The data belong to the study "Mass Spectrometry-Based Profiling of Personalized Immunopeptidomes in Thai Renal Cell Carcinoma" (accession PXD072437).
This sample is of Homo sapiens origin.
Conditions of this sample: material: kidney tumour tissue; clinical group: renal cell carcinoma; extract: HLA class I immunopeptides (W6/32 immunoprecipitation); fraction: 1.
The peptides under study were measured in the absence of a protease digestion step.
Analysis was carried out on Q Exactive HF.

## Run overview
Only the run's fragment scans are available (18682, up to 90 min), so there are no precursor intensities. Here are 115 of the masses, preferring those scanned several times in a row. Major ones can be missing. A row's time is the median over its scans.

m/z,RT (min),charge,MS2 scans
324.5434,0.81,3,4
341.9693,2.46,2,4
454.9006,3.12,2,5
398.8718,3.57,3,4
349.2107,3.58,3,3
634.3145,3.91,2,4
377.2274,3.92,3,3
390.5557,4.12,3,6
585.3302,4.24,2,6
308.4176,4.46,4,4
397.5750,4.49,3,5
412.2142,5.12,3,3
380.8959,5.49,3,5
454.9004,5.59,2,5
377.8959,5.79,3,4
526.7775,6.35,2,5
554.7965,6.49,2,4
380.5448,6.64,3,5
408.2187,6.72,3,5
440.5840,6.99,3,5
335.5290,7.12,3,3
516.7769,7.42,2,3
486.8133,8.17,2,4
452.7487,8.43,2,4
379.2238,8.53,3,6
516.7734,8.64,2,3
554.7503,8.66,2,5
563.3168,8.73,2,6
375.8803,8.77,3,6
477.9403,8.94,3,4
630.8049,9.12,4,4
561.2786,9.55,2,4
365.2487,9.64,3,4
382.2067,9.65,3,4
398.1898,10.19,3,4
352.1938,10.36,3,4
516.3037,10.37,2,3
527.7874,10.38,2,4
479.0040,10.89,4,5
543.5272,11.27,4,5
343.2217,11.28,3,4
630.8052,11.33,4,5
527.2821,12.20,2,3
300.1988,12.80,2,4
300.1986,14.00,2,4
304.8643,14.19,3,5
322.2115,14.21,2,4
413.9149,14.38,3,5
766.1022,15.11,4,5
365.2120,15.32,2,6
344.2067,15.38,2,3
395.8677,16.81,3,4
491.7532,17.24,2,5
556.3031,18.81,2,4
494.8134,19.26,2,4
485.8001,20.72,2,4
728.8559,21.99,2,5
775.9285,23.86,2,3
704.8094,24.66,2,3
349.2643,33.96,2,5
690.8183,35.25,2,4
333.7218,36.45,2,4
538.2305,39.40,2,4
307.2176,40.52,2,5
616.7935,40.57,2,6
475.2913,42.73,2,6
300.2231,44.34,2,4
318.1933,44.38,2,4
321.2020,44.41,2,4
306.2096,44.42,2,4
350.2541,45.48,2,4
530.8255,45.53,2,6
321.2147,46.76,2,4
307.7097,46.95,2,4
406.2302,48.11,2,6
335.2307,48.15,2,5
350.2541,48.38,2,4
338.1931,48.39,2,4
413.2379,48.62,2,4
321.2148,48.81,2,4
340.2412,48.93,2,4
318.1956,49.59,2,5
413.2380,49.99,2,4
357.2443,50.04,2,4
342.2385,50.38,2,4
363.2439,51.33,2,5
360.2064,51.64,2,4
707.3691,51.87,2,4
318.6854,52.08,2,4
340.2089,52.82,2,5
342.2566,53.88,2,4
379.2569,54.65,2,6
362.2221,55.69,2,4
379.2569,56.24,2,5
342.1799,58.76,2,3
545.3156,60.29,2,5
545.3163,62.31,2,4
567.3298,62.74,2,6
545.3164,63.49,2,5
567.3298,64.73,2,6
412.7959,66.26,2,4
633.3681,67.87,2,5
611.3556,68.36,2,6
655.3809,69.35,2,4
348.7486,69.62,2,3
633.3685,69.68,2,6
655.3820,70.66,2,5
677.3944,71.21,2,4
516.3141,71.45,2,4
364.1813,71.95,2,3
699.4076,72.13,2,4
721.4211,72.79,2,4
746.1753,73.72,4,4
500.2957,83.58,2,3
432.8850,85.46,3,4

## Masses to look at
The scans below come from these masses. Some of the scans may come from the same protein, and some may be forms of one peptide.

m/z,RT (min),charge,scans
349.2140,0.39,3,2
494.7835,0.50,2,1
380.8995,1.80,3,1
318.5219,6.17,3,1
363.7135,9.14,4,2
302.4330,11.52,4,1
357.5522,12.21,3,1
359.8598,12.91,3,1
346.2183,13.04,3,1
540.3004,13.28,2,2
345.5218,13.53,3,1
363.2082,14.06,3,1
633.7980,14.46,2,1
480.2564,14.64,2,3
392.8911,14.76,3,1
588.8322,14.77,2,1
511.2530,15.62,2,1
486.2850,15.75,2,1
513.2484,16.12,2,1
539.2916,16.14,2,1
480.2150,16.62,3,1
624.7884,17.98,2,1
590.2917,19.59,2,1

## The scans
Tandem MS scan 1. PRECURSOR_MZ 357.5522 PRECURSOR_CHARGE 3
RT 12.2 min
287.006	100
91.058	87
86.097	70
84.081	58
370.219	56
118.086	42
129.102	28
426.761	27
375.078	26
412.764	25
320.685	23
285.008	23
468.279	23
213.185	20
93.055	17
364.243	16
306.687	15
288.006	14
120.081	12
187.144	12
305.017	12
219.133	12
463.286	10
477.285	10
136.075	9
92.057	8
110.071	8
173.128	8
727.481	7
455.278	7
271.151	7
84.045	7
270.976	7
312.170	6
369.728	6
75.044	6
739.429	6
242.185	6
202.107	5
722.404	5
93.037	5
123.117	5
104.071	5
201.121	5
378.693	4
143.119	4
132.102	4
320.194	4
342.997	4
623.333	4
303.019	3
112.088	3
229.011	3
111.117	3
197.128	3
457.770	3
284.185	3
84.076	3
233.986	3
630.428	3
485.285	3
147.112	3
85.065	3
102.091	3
Fragment annotation: y1 (118.086), y2 (219.133), y8++ (457.770), b4++ (271.151), b5++ (320.685), b6 (739.429), b6++ (370.219), b7++ (426.761), b8++ (477.285), y2-H2O (201.121), b5-NH3 (623.333), b5-NH3++ (312.170), b6-NH3 (722.404), b8-H2O++ (468.279), immonium L/I (86.097), immonium R-NH3 (112.088)
Likeliest peptide: RRNNVVITV - confident, 99%
From: CD109 antigen (CD109, Q6YHK3)

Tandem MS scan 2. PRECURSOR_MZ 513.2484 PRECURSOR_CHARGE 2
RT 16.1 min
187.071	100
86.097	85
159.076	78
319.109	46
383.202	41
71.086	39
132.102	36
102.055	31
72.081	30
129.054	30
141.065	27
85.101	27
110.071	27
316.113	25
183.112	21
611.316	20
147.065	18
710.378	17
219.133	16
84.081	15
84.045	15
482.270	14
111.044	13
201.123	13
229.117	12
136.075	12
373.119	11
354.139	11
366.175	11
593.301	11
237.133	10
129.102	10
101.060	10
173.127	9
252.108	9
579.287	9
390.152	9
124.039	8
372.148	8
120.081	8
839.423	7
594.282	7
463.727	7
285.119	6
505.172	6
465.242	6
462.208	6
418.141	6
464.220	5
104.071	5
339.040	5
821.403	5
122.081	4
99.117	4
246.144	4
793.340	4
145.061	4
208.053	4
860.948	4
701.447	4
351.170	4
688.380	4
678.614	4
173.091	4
Fragment annotation: y1 (132.102), y2 (246.144), y3 (383.202), y4 (482.270), y5 (611.316), y6 (710.378), y7 (839.423), b2 (187.071), b3 (316.113), y2-NH3 (229.117), y3-NH3 (366.175), y4-NH3 (465.242), y5-H2O (593.301), y5-NH3 (594.282), a2 (159.076), int VH (237.133), int HN (252.108), immonium V (72.081), immonium E-H2O (84.045), immonium L/I (86.097), immonium E (102.055), immonium H (110.071)
Likeliest peptide: GEEVEVHNL - confident, 99%
From: DNA damage-binding protein 1 (DDB1, Q16531)

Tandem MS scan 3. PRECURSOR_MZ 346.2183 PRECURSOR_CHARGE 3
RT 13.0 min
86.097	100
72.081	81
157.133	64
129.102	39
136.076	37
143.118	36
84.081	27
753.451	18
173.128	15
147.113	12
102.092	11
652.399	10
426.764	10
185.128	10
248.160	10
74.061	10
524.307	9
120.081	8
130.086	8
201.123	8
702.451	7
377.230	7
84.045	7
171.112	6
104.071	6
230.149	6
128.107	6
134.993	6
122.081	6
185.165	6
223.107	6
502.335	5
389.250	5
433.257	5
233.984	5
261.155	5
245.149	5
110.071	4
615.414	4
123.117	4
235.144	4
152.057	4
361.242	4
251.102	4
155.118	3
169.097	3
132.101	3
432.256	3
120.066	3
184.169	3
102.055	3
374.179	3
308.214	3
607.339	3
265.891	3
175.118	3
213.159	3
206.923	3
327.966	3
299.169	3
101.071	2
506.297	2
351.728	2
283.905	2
Fragment annotation: y1 (147.113), y1++ (74.061), y2 (248.160), y3 (361.242), y4 (524.307), y5 (652.399), y6 (753.451), y6++ (377.230), y7++ (426.764), b2 (185.128), y1-H2O (129.102), y1-NH3 (130.086), y2-H2O (230.149), y4-H2O (506.297), a2 (157.133), int VT-CO (173.128), int IV-CO (185.165), int VT (201.123), int IV (213.159), immonium V (72.081), immonium K-NH3 (84.081), immonium L/I (86.097), immonium Y (136.076)
Likeliest peptide: AIVTKYITK - confident, 99%
From: RNA-binding protein RO60 (RO60, P10155)

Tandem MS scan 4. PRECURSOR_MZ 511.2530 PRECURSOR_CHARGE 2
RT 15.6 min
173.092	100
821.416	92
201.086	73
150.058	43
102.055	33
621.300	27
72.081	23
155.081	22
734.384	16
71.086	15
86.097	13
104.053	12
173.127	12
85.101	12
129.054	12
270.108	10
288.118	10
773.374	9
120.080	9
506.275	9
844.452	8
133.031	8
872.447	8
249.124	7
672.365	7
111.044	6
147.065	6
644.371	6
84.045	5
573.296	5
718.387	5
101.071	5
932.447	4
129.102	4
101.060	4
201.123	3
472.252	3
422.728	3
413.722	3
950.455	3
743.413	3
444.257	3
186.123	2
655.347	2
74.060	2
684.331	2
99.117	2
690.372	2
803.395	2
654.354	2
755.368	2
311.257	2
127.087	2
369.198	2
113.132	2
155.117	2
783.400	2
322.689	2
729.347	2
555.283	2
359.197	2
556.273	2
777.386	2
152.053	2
Fragment annotation: y1 (150.058), y2 (249.124), y4 (506.275), y5 (621.300), y6 (734.384), y7 (821.416), y8 (950.455), b2 (201.086), b3 (288.118), b7 (773.374), b8 (872.447), y8-H2O (932.447), b3-H2O (270.108), b7-H2O (755.368), a2 (173.092), a8 (844.452), int SI-CO (173.127), int SI (201.123), int SIDR (472.252), immonium V (72.081), immonium T (74.060), immonium E-H2O (84.045), immonium L/I (86.097), immonium E (102.055), immonium M (104.053)
Likeliest peptide: AESIDRTVM - confident, 99%
From: Amino acid transporter heavy chain SLC3A1 (SLC3A1, Q07837)

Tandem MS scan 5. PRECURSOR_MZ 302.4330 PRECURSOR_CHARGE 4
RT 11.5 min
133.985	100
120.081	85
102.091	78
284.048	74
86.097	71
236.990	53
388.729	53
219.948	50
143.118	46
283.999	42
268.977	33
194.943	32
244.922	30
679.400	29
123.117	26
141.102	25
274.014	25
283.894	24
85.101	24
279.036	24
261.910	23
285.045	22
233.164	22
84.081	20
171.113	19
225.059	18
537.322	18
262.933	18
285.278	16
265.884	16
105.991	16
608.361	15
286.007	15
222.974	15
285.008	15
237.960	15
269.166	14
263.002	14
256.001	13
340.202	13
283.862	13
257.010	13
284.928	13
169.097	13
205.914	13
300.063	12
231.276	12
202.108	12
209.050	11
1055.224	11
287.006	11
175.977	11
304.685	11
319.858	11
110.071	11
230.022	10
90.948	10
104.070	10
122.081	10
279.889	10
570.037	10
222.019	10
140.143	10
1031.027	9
Fragment annotation: y4 (537.322), y4++ (269.166), y5 (608.361), y5++ (304.685), y6 (679.400), y6++ (340.202), y7++ (388.729), b2 (171.113), a2 (143.118), immonium K-NH3 (84.081), immonium L/I (86.097), immonium H (110.071), immonium F (120.081)
Likeliest peptide: AVLFPAAHRPK - confident, 99%
From: Protein FAM180A (FAM180A, Q6UWF9)

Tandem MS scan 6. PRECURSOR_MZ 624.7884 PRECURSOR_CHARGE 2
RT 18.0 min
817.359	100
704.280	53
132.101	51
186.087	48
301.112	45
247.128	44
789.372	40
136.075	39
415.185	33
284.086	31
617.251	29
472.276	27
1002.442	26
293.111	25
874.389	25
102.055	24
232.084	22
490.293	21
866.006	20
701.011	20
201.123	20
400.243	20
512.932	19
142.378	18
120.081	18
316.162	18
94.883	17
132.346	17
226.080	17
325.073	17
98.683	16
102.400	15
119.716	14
Fragment annotation: y1 (132.101), y2 (247.128), b5 (617.251), b6 (704.280), b7 (817.359), b8 (874.389), b9 (1002.442), y4-NH3 (415.185), a7 (789.372), int GQD (301.112), immonium E (102.055)
Likeliest peptide: REESDSLGQDL - confident, 99%
From: Death-associated protein kinase 3 (DAPK3, O43293)

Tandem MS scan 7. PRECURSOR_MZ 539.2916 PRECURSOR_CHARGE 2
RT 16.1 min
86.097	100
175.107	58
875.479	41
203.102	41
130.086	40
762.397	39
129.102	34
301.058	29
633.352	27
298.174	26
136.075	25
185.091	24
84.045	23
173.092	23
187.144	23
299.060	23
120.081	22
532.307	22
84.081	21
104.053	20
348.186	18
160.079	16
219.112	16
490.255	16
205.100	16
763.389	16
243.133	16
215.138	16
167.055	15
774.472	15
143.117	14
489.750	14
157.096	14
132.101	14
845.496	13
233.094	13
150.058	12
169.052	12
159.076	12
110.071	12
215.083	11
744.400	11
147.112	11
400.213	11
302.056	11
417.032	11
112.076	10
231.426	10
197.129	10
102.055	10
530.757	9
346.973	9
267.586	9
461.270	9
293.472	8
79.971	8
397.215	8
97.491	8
Fragment annotation: y1 (147.112), y3 (348.186), y4 (461.270), y5 (532.307), y6 (633.352), y7 (762.397), y8 (875.479), b2 (203.102), y1-H2O (129.102), y1-NH3 (130.086), b2-H2O (185.091), b3-H2O (298.174), a2 (175.107), int TA (173.092), int TL-CO (187.144), int TL-H2O (197.129), int TL (215.138), int LE (243.133), immonium E-H2O (84.045), immonium K-NH3 (84.081), immonium L/I (86.097), immonium E (102.055)
Likeliest peptide: TTLETALNSK - confident, 99%
From: SWI/SNF-related matrix-associated actin-dependent regulator of chromatin subfamily A member 2 (SMARCA2, P51531)

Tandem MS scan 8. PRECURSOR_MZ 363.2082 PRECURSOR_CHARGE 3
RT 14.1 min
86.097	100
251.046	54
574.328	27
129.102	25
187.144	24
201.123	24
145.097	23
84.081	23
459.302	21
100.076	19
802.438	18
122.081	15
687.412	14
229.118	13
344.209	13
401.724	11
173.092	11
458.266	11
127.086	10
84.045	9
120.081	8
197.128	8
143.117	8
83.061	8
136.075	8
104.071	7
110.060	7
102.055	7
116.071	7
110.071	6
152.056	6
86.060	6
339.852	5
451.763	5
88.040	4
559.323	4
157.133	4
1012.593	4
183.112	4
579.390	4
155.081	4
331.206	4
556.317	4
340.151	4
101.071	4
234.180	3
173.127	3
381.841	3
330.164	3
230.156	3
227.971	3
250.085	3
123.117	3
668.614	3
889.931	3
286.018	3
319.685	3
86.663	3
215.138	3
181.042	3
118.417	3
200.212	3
Fragment annotation: y4 (459.302), y4++ (230.156), y5 (574.328), y6 (687.412), y6++ (344.209), y7 (802.438), y7++ (401.724), y8++ (458.266), b2 (173.092), y1-H2O (129.102), y5-H2O (556.317), b2-H2O (155.081), a2 (145.097), int TLD (330.164), immonium K-NH3 (84.081), immonium L/I (86.097), immonium D (88.040)
Likeliest peptide: ATLDIDGVRK - confident, 99%
From: Gephyrin (GPHN, Q9NQX3)

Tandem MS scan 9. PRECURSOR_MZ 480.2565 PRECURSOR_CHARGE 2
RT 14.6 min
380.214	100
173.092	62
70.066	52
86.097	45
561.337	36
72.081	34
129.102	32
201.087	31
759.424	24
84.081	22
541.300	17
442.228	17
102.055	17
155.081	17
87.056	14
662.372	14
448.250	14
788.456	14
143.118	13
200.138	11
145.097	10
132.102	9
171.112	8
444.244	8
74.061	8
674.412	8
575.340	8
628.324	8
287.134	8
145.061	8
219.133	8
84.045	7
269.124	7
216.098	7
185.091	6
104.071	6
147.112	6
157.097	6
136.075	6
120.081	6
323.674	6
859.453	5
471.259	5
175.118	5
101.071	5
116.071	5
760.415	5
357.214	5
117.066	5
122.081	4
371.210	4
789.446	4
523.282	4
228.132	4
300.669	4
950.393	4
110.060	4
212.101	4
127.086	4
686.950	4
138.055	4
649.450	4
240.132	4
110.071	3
Fragment annotation: y1 (132.102), y2 (219.133), y5 (575.340), y6 (662.372), y7 (759.424), y7++ (380.214), b2 (201.087), y7-H2O++ (371.210), a2 (173.092), int PS-CO (157.097), int PS (185.091), int EKV (357.214), int PSEK (442.228), int SEKV (444.244), int PSEKV (541.300), immonium P (70.066), immonium V (72.081), immonium E-H2O (84.045), immonium K-NH3 (84.081), immonium L/I (86.097), immonium E (102.055)
Likeliest peptide: AEPSEKVSL - probable, 85%; or another sequence or form - unlikely, 15%
From: CD109 antigen (CD109, Q6YHK3)

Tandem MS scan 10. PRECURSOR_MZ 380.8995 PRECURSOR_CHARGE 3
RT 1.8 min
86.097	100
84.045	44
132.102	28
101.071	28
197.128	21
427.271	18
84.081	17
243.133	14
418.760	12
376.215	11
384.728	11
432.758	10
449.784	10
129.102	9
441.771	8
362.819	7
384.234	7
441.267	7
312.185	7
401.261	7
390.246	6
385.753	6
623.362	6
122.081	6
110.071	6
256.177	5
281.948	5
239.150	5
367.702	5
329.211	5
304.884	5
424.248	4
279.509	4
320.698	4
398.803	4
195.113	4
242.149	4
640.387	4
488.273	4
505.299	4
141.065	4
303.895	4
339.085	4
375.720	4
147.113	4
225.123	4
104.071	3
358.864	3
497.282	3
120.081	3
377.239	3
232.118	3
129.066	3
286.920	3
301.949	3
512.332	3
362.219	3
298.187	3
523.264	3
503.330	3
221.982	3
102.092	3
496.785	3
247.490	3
Fragment annotation: y1 (132.102), b2 (256.177), b3 (384.234), b4 (512.332), b5 (640.387), b5++ (320.698), b6++ (384.728), b7++ (441.267), b8++ (505.299), y2-H2O (242.149), y2-NH3 (243.133), b2-NH3 (239.150), b2-NH3++ (120.081), b5-NH3 (623.362), b5-NH3++ (312.185), b6-H2O++ (375.720), b6-NH3++ (376.215), b7-NH3++ (432.758), b8-NH3++ (496.785), immonium Q-NH3 (84.045), immonium K-NH3 (84.081), immonium L/I (86.097), immonium Q (101.071), b7++ iso1 (441.771), b8-NH3++ iso1 (497.282)
Likeliest peptide: VRQKQQLQL - confident, 99%
From: Epithelial-stromal interaction protein 1 (EPSTI1, Q96J88)

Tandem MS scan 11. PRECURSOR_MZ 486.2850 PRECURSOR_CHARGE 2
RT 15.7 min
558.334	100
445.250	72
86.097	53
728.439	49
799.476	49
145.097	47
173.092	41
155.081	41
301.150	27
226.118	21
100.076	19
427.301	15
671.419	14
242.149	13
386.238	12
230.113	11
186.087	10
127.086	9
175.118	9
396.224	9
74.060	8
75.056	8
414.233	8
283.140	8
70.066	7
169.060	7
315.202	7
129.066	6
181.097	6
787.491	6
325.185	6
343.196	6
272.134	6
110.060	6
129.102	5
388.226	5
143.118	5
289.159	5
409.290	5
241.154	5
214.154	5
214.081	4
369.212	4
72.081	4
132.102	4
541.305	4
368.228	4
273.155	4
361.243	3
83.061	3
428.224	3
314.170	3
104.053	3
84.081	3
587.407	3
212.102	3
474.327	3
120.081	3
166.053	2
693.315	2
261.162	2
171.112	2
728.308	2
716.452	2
Fragment annotation: y1 (175.118), y2 (289.159), y3 (388.226), y4 (445.250), y5 (558.334), y6 (671.419), y7 (728.439), y8 (799.476), b2 (173.092), b4 (301.150), b5 (414.233), y2-NH3 (272.134), y4-NH3 (428.224), y5-NH3 (541.305), b2-H2O (155.081), b3-H2O (226.118), b4-H2O (283.140), b5-H2O (396.224), a2 (145.097), a4 (273.155), a5 (386.238), int AG (129.066), int GI-CO (143.118), int GI (171.112), int TAG-H2O (212.102), int TAG (230.113), int AGI (242.149), int TAGI (343.196), immonium V (72.081), immonium T (74.060), immonium L/I (86.097)
Likeliest peptide: ATAGIIGVNR - confident, 99%
From: Clathrin heavy chain 1 (CLTC, Q00610)

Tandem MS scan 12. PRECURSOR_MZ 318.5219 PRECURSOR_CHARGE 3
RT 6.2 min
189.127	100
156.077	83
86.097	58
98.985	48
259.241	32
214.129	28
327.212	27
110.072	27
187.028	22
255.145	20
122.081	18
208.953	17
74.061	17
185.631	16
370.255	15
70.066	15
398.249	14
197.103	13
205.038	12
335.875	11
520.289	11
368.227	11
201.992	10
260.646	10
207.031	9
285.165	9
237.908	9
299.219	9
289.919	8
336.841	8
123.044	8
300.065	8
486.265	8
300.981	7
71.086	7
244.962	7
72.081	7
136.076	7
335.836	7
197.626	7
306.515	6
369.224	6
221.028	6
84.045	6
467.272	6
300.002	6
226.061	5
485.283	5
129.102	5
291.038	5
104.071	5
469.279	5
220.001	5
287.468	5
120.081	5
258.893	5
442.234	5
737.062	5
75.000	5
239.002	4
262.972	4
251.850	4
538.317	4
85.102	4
Fragment annotation: y1 (156.077), y2 (255.145), y3 (368.227), y4 (469.279), b2 (214.129), b3 (327.212), b4 (398.249), b5 (485.283), b2-NH3 (197.103), b5-H2O (467.272), a3 (299.219), a4 (370.255), immonium V (72.081), immonium T (74.061), immonium L/I (86.097), immonium H (110.072)
Likeliest peptide: GRLASTLVH - confident, 99%
From: Clathrin heavy chain 1 (CLTC, Q00610)

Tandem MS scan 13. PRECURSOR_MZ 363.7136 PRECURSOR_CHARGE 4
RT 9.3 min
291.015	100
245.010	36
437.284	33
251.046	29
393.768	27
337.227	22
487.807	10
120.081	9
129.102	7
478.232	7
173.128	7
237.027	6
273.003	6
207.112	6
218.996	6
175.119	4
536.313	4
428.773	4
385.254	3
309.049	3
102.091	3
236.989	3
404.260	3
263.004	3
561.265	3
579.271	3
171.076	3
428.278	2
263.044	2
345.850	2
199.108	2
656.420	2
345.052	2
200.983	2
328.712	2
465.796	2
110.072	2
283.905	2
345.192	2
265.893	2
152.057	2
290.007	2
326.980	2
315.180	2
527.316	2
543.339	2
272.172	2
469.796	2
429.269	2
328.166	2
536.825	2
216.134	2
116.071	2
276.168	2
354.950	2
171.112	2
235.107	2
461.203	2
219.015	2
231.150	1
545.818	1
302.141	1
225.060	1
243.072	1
Fragment annotation: y1 (175.119), y2 (276.168), y3 (404.260), y5++ (337.227), y6++ (393.768), y7++ (437.284), y8++ (487.807), b2 (216.134), b4 (478.232), b5 (579.271), y4-NH3 (543.339), y4-NH3++ (272.172), y5-NH3 (656.420), y5-NH3++ (328.712), y6-NH3++ (385.254), y7-H2O++ (428.278), y7-NH3++ (428.773), y9-H2O++ (536.313), b2-NH3 (199.108), b3-H2O (345.192), b4-NH3 (461.203), b5-H2O (561.265), immonium F (120.081)
Likeliest peptide: KSFDTSLIRKTR - confident, 99%
From: Renin receptor (ATP6AP2, O75787)

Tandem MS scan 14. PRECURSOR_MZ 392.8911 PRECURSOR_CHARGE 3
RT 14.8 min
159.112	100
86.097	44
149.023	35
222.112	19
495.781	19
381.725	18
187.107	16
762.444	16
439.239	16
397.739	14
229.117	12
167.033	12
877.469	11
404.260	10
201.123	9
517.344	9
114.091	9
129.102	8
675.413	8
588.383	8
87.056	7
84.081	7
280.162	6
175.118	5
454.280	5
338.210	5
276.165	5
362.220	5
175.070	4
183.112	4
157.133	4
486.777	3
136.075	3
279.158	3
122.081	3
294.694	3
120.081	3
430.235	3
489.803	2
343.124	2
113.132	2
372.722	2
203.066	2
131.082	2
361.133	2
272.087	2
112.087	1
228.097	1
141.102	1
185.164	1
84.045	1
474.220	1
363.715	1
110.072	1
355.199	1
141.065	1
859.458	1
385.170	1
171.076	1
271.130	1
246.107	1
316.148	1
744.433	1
Fragment annotation: y1 (175.118), y2 (276.165), y3 (404.260), y4 (517.344), y5 (588.383), y5++ (294.694), y6 (675.413), y6++ (338.210), y7 (762.444), y7++ (381.725), y8 (877.469), y8++ (439.239), y9++ (495.781), b2 (187.107), y7-H2O (744.433), y7-H2O++ (372.722), y8-H2O (859.458), y8-H2O++ (430.235), y9-H2O++ (486.777), a2 (159.112), int SS (175.070), int LD-CO (201.123), int DS (203.066), int SSA-H2O (228.097), int LD (229.117), int SSA (246.107), int LDS (316.148), int DSSA (361.133), immonium K-NH3 (84.081), immonium L/I (86.097), immonium R-NH3 (112.087)
Likeliest peptide: SVLDSSALKTR - confident, 99%
From: Uncharacterized protein KIAA1671 (KIAA1671, Q9BY89)

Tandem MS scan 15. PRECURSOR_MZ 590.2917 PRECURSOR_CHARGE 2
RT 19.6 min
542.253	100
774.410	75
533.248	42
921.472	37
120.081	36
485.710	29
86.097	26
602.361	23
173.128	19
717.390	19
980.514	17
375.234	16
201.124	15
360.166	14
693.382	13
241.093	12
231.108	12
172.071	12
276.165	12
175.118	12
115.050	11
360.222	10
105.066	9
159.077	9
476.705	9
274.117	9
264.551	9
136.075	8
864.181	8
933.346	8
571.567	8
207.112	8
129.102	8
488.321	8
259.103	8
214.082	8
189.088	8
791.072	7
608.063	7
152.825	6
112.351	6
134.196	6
Fragment annotation: y1 (175.118), y2 (276.165), y3 (375.234), y4 (488.321), y5 (602.361), y6 (717.390), y7 (774.410), y8 (921.472), b2 (115.050), b3 (172.071), b4 (259.103), b4-H2O (241.093), a4 (231.108), int VT-CO (173.128), int VT (201.124), immonium L/I (86.097), immonium F (120.081)
Likeliest peptide: GGGSFGDNLVTR - confident, 99%
From: Prelamin-A/C (LMNA, P02545)

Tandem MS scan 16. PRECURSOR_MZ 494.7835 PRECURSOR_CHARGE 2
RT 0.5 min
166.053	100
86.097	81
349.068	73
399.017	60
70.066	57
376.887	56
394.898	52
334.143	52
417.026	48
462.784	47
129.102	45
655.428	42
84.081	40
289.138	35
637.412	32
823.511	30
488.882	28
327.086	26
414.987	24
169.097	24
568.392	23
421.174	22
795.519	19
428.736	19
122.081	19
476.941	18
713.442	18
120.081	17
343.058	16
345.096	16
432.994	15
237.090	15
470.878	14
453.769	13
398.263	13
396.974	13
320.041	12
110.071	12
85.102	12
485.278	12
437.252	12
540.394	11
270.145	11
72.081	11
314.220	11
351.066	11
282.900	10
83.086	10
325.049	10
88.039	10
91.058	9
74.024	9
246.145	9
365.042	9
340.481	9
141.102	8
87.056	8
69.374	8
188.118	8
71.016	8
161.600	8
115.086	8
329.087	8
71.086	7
Fragment annotation: y1 (166.053), y2 (237.090), y3 (334.143), y4 (421.174), b5 (568.392), b6 (655.428), b8 (823.511), y3-CH4SO (270.145), b6-H2O (637.412), a5 (540.394), a8 (795.519), parent-CH4SO++ (462.784), immonium P (70.066), immonium K-NH3 (84.081), immonium L/I (86.097)
Likeliest peptide: GRKLISPAM(+15.99) - confident, 98%
From: TBC1 domain family member 5 (TBC1D5, Q92609)

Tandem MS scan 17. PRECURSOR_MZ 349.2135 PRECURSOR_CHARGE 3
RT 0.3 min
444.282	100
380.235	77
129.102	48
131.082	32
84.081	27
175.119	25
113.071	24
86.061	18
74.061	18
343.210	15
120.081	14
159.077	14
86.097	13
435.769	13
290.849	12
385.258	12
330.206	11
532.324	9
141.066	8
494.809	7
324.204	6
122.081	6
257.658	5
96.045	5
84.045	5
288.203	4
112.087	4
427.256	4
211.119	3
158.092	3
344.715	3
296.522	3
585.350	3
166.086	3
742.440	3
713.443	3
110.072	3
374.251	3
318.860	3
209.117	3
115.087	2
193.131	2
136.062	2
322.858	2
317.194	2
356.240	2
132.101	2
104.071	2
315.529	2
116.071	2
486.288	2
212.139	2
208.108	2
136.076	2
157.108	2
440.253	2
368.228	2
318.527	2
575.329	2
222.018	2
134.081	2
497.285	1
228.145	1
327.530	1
Fragment annotation: y1 (175.119), y2 (288.203), y3 (385.258), y3++ (193.131), y4 (532.324), y5++ (344.715), y6++ (380.235), y7++ (444.282), y7+++ (296.522), y8++ (494.809), y8+++ (330.206), b2 (159.077), b5++ (257.658), y1-H2O (157.108), y1-NH3 (158.092), y3-NH3 (368.228), y6-NH3 (742.440), y7-NH3++ (435.769), y8-NH3++ (486.288), b2-H2O (141.066), b5-NH3 (497.285), b8-H2O++ (427.256), a2 (131.082), parent-H2O+++ (343.210), int AR (228.145), int KAR (356.240), immonium T (74.061), immonium K-NH3 (84.081), immonium L/I (86.097), immonium R-NH3 (112.087), immonium F (120.081)
Likeliest peptide: GTKARFPLR - confident, 99%
From: Protein-glutamine gamma-glutamyltransferase 2 (TGM2, P21980)

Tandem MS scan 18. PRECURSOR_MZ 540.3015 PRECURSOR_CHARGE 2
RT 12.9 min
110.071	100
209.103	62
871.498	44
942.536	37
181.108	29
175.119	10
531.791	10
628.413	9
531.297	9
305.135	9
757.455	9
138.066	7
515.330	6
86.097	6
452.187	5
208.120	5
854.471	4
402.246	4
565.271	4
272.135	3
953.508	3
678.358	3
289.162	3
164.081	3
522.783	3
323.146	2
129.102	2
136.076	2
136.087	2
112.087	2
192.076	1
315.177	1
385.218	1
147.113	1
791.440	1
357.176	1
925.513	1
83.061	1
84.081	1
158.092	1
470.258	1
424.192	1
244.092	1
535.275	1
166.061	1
Fragment annotation: y1 (175.119), y2 (289.162), y3 (402.246), y4 (515.330), y5 (628.413), y6 (757.455), y7 (871.498), y8 (942.536), b2 (209.103), b3 (323.146), b4 (452.187), b5 (565.271), b6 (678.358), b7 (791.440), y1-NH3 (158.092), y2-NH3 (272.135), y3-NH3 (385.218), y7-NH3 (854.471), y8-NH3 (925.513), b3-H2O (305.135), a2 (181.108), a4 (424.192), parent-H2O++ (531.297), parent-NH3++ (531.791), int NE (244.092), int NEL (357.176), int NELL (470.258), immonium L/I (86.097), immonium H (110.071), immonium R-NH3 (112.087)
Likeliest peptide: HANELLLNR - confident, 99%
From: Amino acid transporter heavy chain SLC3A1 (SLC3A1, Q07837)

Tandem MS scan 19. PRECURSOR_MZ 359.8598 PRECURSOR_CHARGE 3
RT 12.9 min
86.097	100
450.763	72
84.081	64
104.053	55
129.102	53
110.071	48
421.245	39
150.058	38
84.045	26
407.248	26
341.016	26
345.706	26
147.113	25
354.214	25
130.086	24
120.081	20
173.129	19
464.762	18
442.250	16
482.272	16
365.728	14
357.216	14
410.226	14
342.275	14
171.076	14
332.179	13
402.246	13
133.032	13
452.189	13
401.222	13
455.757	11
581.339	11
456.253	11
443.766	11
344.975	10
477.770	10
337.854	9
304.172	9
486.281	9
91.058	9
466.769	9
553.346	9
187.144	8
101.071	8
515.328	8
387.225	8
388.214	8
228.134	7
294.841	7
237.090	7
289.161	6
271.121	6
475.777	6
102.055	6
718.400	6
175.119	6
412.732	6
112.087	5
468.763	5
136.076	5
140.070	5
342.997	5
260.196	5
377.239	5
Fragment annotation: y1 (150.058), y2 (237.090), b6++ (357.216), b7++ (421.245), b8++ (464.762), b2-NH3 (271.121), b7-NH3++ (412.732), b8-H2O++ (455.757), immonium Q-NH3 (84.045), immonium L/I (86.097), immonium Q (101.071), immonium M (104.053), immonium R-NH3 (112.087)
Likeliest peptide: MRIRVGQSM - probable, 90%
From: Protein-glutamine gamma-glutamyltransferase 2 (TGM2, P21980)

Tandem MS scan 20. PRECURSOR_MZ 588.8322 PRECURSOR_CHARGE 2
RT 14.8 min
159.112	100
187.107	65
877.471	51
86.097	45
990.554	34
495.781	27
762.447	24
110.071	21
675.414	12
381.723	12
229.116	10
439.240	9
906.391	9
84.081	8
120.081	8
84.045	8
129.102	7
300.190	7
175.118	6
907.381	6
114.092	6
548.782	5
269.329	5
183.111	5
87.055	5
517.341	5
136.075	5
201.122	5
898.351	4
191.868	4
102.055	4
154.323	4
Same neutral mass as scan 14, at another charge and at about the same time. Recurring here: scan 14's y1, y4, y6, y7, y7++, y8, y8++ and y9++.
Fragment annotation: y1 (175.118), y4 (517.341), y6 (675.414), y7 (762.447), y7++ (381.723), y8 (877.471), y8++ (439.240), y9 (990.554), y9++ (495.781), b2 (187.107), b3 (300.190), a2 (159.112), int LD-CO (201.122), int LD (229.116), immonium K-NH3 (84.081), immonium L/I (86.097)
Likeliest peptide: SVLDSSALKTR - confident, 99%
From: Uncharacterized protein KIAA1671 (KIAA1671, Q9BY89)

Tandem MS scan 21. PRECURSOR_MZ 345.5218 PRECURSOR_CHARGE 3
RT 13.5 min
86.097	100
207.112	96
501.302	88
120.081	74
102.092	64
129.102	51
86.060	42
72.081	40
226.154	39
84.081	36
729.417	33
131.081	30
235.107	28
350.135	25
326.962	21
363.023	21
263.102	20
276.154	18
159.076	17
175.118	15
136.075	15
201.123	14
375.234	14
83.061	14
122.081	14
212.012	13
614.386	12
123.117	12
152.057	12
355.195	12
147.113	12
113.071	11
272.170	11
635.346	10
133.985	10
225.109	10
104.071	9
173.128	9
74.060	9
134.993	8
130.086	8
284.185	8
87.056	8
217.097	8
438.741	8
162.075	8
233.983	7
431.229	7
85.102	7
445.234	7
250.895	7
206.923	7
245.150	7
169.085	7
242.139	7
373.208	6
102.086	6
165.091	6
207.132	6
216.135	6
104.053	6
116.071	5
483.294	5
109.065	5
Fragment annotation: y1 (147.113), y1++ (74.060), y2 (276.154), y4 (501.302), y5 (614.386), y6 (729.417), y7++ (438.741), b2 (159.076), y1-H2O (129.102), y1-NH3 (130.086), y4-H2O (483.294), a2 (131.081), int SFD (350.135), int PKE (355.195), immonium K-NH3 (84.081), immonium L/I (86.097), immonium F (120.081)
Likeliest peptide: ASFDIPKEK - confident, 99%
From: Rapamycin-insensitive companion of mTOR (RICTOR, Q6R327)

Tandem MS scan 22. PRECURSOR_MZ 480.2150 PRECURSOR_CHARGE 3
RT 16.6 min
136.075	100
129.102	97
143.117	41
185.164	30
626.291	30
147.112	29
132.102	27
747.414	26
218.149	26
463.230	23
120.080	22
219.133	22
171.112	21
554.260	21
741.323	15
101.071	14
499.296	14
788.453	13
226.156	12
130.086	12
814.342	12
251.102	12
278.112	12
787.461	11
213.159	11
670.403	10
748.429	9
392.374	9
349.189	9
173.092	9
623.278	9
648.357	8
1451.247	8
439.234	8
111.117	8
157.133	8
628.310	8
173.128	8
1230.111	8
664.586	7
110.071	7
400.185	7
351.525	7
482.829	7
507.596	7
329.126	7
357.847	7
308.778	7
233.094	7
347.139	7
Fragment annotation: y1 (147.112), y2 (218.149), y3 (349.189), y4 (463.230), y5 (626.291), y6 (741.323), b3 (439.234), b4 (554.260), y1-H2O (129.102), y1-NH3 (130.086), b5-H2O (623.278), immonium F (120.080), immonium Y (136.075)
Likeliest peptide: KYFDSGDYNMAK - confident, 99%
From: Alpha-endosulfine (ENSA, O43768) (or a close relative)

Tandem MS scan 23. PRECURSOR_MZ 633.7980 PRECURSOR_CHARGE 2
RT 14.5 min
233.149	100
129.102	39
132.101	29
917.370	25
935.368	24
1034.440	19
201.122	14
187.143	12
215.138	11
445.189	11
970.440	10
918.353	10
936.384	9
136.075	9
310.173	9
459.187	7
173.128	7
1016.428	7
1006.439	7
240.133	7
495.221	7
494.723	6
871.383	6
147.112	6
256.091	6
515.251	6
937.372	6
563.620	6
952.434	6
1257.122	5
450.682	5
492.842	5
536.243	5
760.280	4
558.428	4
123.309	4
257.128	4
Fragment annotation: y1 (132.101), y2 (233.149), b4 (515.251), b8 (935.368), b9 (1034.440), y2-H2O (215.138), b2-H2O (240.133), b6-NH3 (760.280), b8-H2O (917.370), b8-NH3 (918.353), b8-H2O++ (459.187), b9-CH4SO (970.440), b9-H2O (1016.428), int TV-CO (173.128), int TV (201.122)
Likeliest peptide: KEEQM(+15.99)DGTVTL - probable, 90%
From: DNA damage-binding protein 1 (DDB1, Q16531)

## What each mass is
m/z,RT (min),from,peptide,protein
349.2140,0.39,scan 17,GTKARFPLR,TGM2
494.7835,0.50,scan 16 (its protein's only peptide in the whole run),GRKLISPAM(+15.99),TBC1D5 (rests on one peptide)
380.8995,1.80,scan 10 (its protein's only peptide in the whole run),VRQKQQLQL,EPSTI1 (rests on one peptide)
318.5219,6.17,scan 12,GRLASTLVH,CLTC
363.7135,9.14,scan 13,KSFDTSLIRKTR,ATP6AP2
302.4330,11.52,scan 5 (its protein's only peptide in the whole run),AVLFPAAHRPK,FAM180A (rests on one peptide)
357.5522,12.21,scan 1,RRNNVVITV,CD109
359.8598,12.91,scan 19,MRIRVGQSM,TGM2
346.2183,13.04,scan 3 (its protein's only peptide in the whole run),AIVTKYITK,RO60 (rests on one peptide)
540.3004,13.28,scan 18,HANELLLNR,SLC3A1
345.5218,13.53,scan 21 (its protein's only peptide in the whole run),ASFDIPKEK,RICTOR (rests on one peptide)
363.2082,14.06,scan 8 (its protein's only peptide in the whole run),ATLDIDGVRK,GPHN (rests on one peptide)
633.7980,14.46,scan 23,KEEQM(+15.99)DGTVTL,DDB1
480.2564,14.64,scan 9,AEPSEKVSL,CD109
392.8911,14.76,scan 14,SVLDSSALKTR,KIAA1671
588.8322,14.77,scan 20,SVLDSSALKTR,KIAA1671
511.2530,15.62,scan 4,AESIDRTVM,SLC3A1
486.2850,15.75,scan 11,ATAGIIGVNR,CLTC
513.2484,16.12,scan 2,GEEVEVHNL,DDB1
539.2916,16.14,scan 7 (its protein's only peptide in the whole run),TTLETALNSK,SMARCA2 (rests on one peptide)
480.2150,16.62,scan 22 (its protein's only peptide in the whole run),KYFDSGDYNMAK,ENSA (or a close relative) (rests on one peptide)
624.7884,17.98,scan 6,REESDSLGQDL,DAPK3
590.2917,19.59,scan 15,GGGSFGDNLVTR,LMNA

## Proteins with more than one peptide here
- Scans 1 and 9: 2 peptides of CD109 antigen (CD109, Q6YHK3). These scans cover residues 385-393 and 568-576 of its 1445 residues.
- Scans 2 and 23: 2 peptides of DNA damage-binding protein 1 (DDB1, Q16531). These scans cover residues 287-297 and 783-791 of its 1140 residues.
- Scans 4 and 18: 2 peptides of Amino acid transporter heavy chain SLC3A1 (SLC3A1, Q07837). These scans cover residues 387-395 and 559-567 of its 685 residues.
- Scans 11 and 12: 2 peptides of Clathrin heavy chain 1 (CLTC, Q00610). These scans cover residues 311-320 and 1225-1233 of its 1675 residues.
- Scans 17 and 19: 2 peptides of Protein-glutamine gamma-glutamyltransferase 2 (TGM2, P21980). These scans cover residues 72-80 and 475-483 of its 687 residues.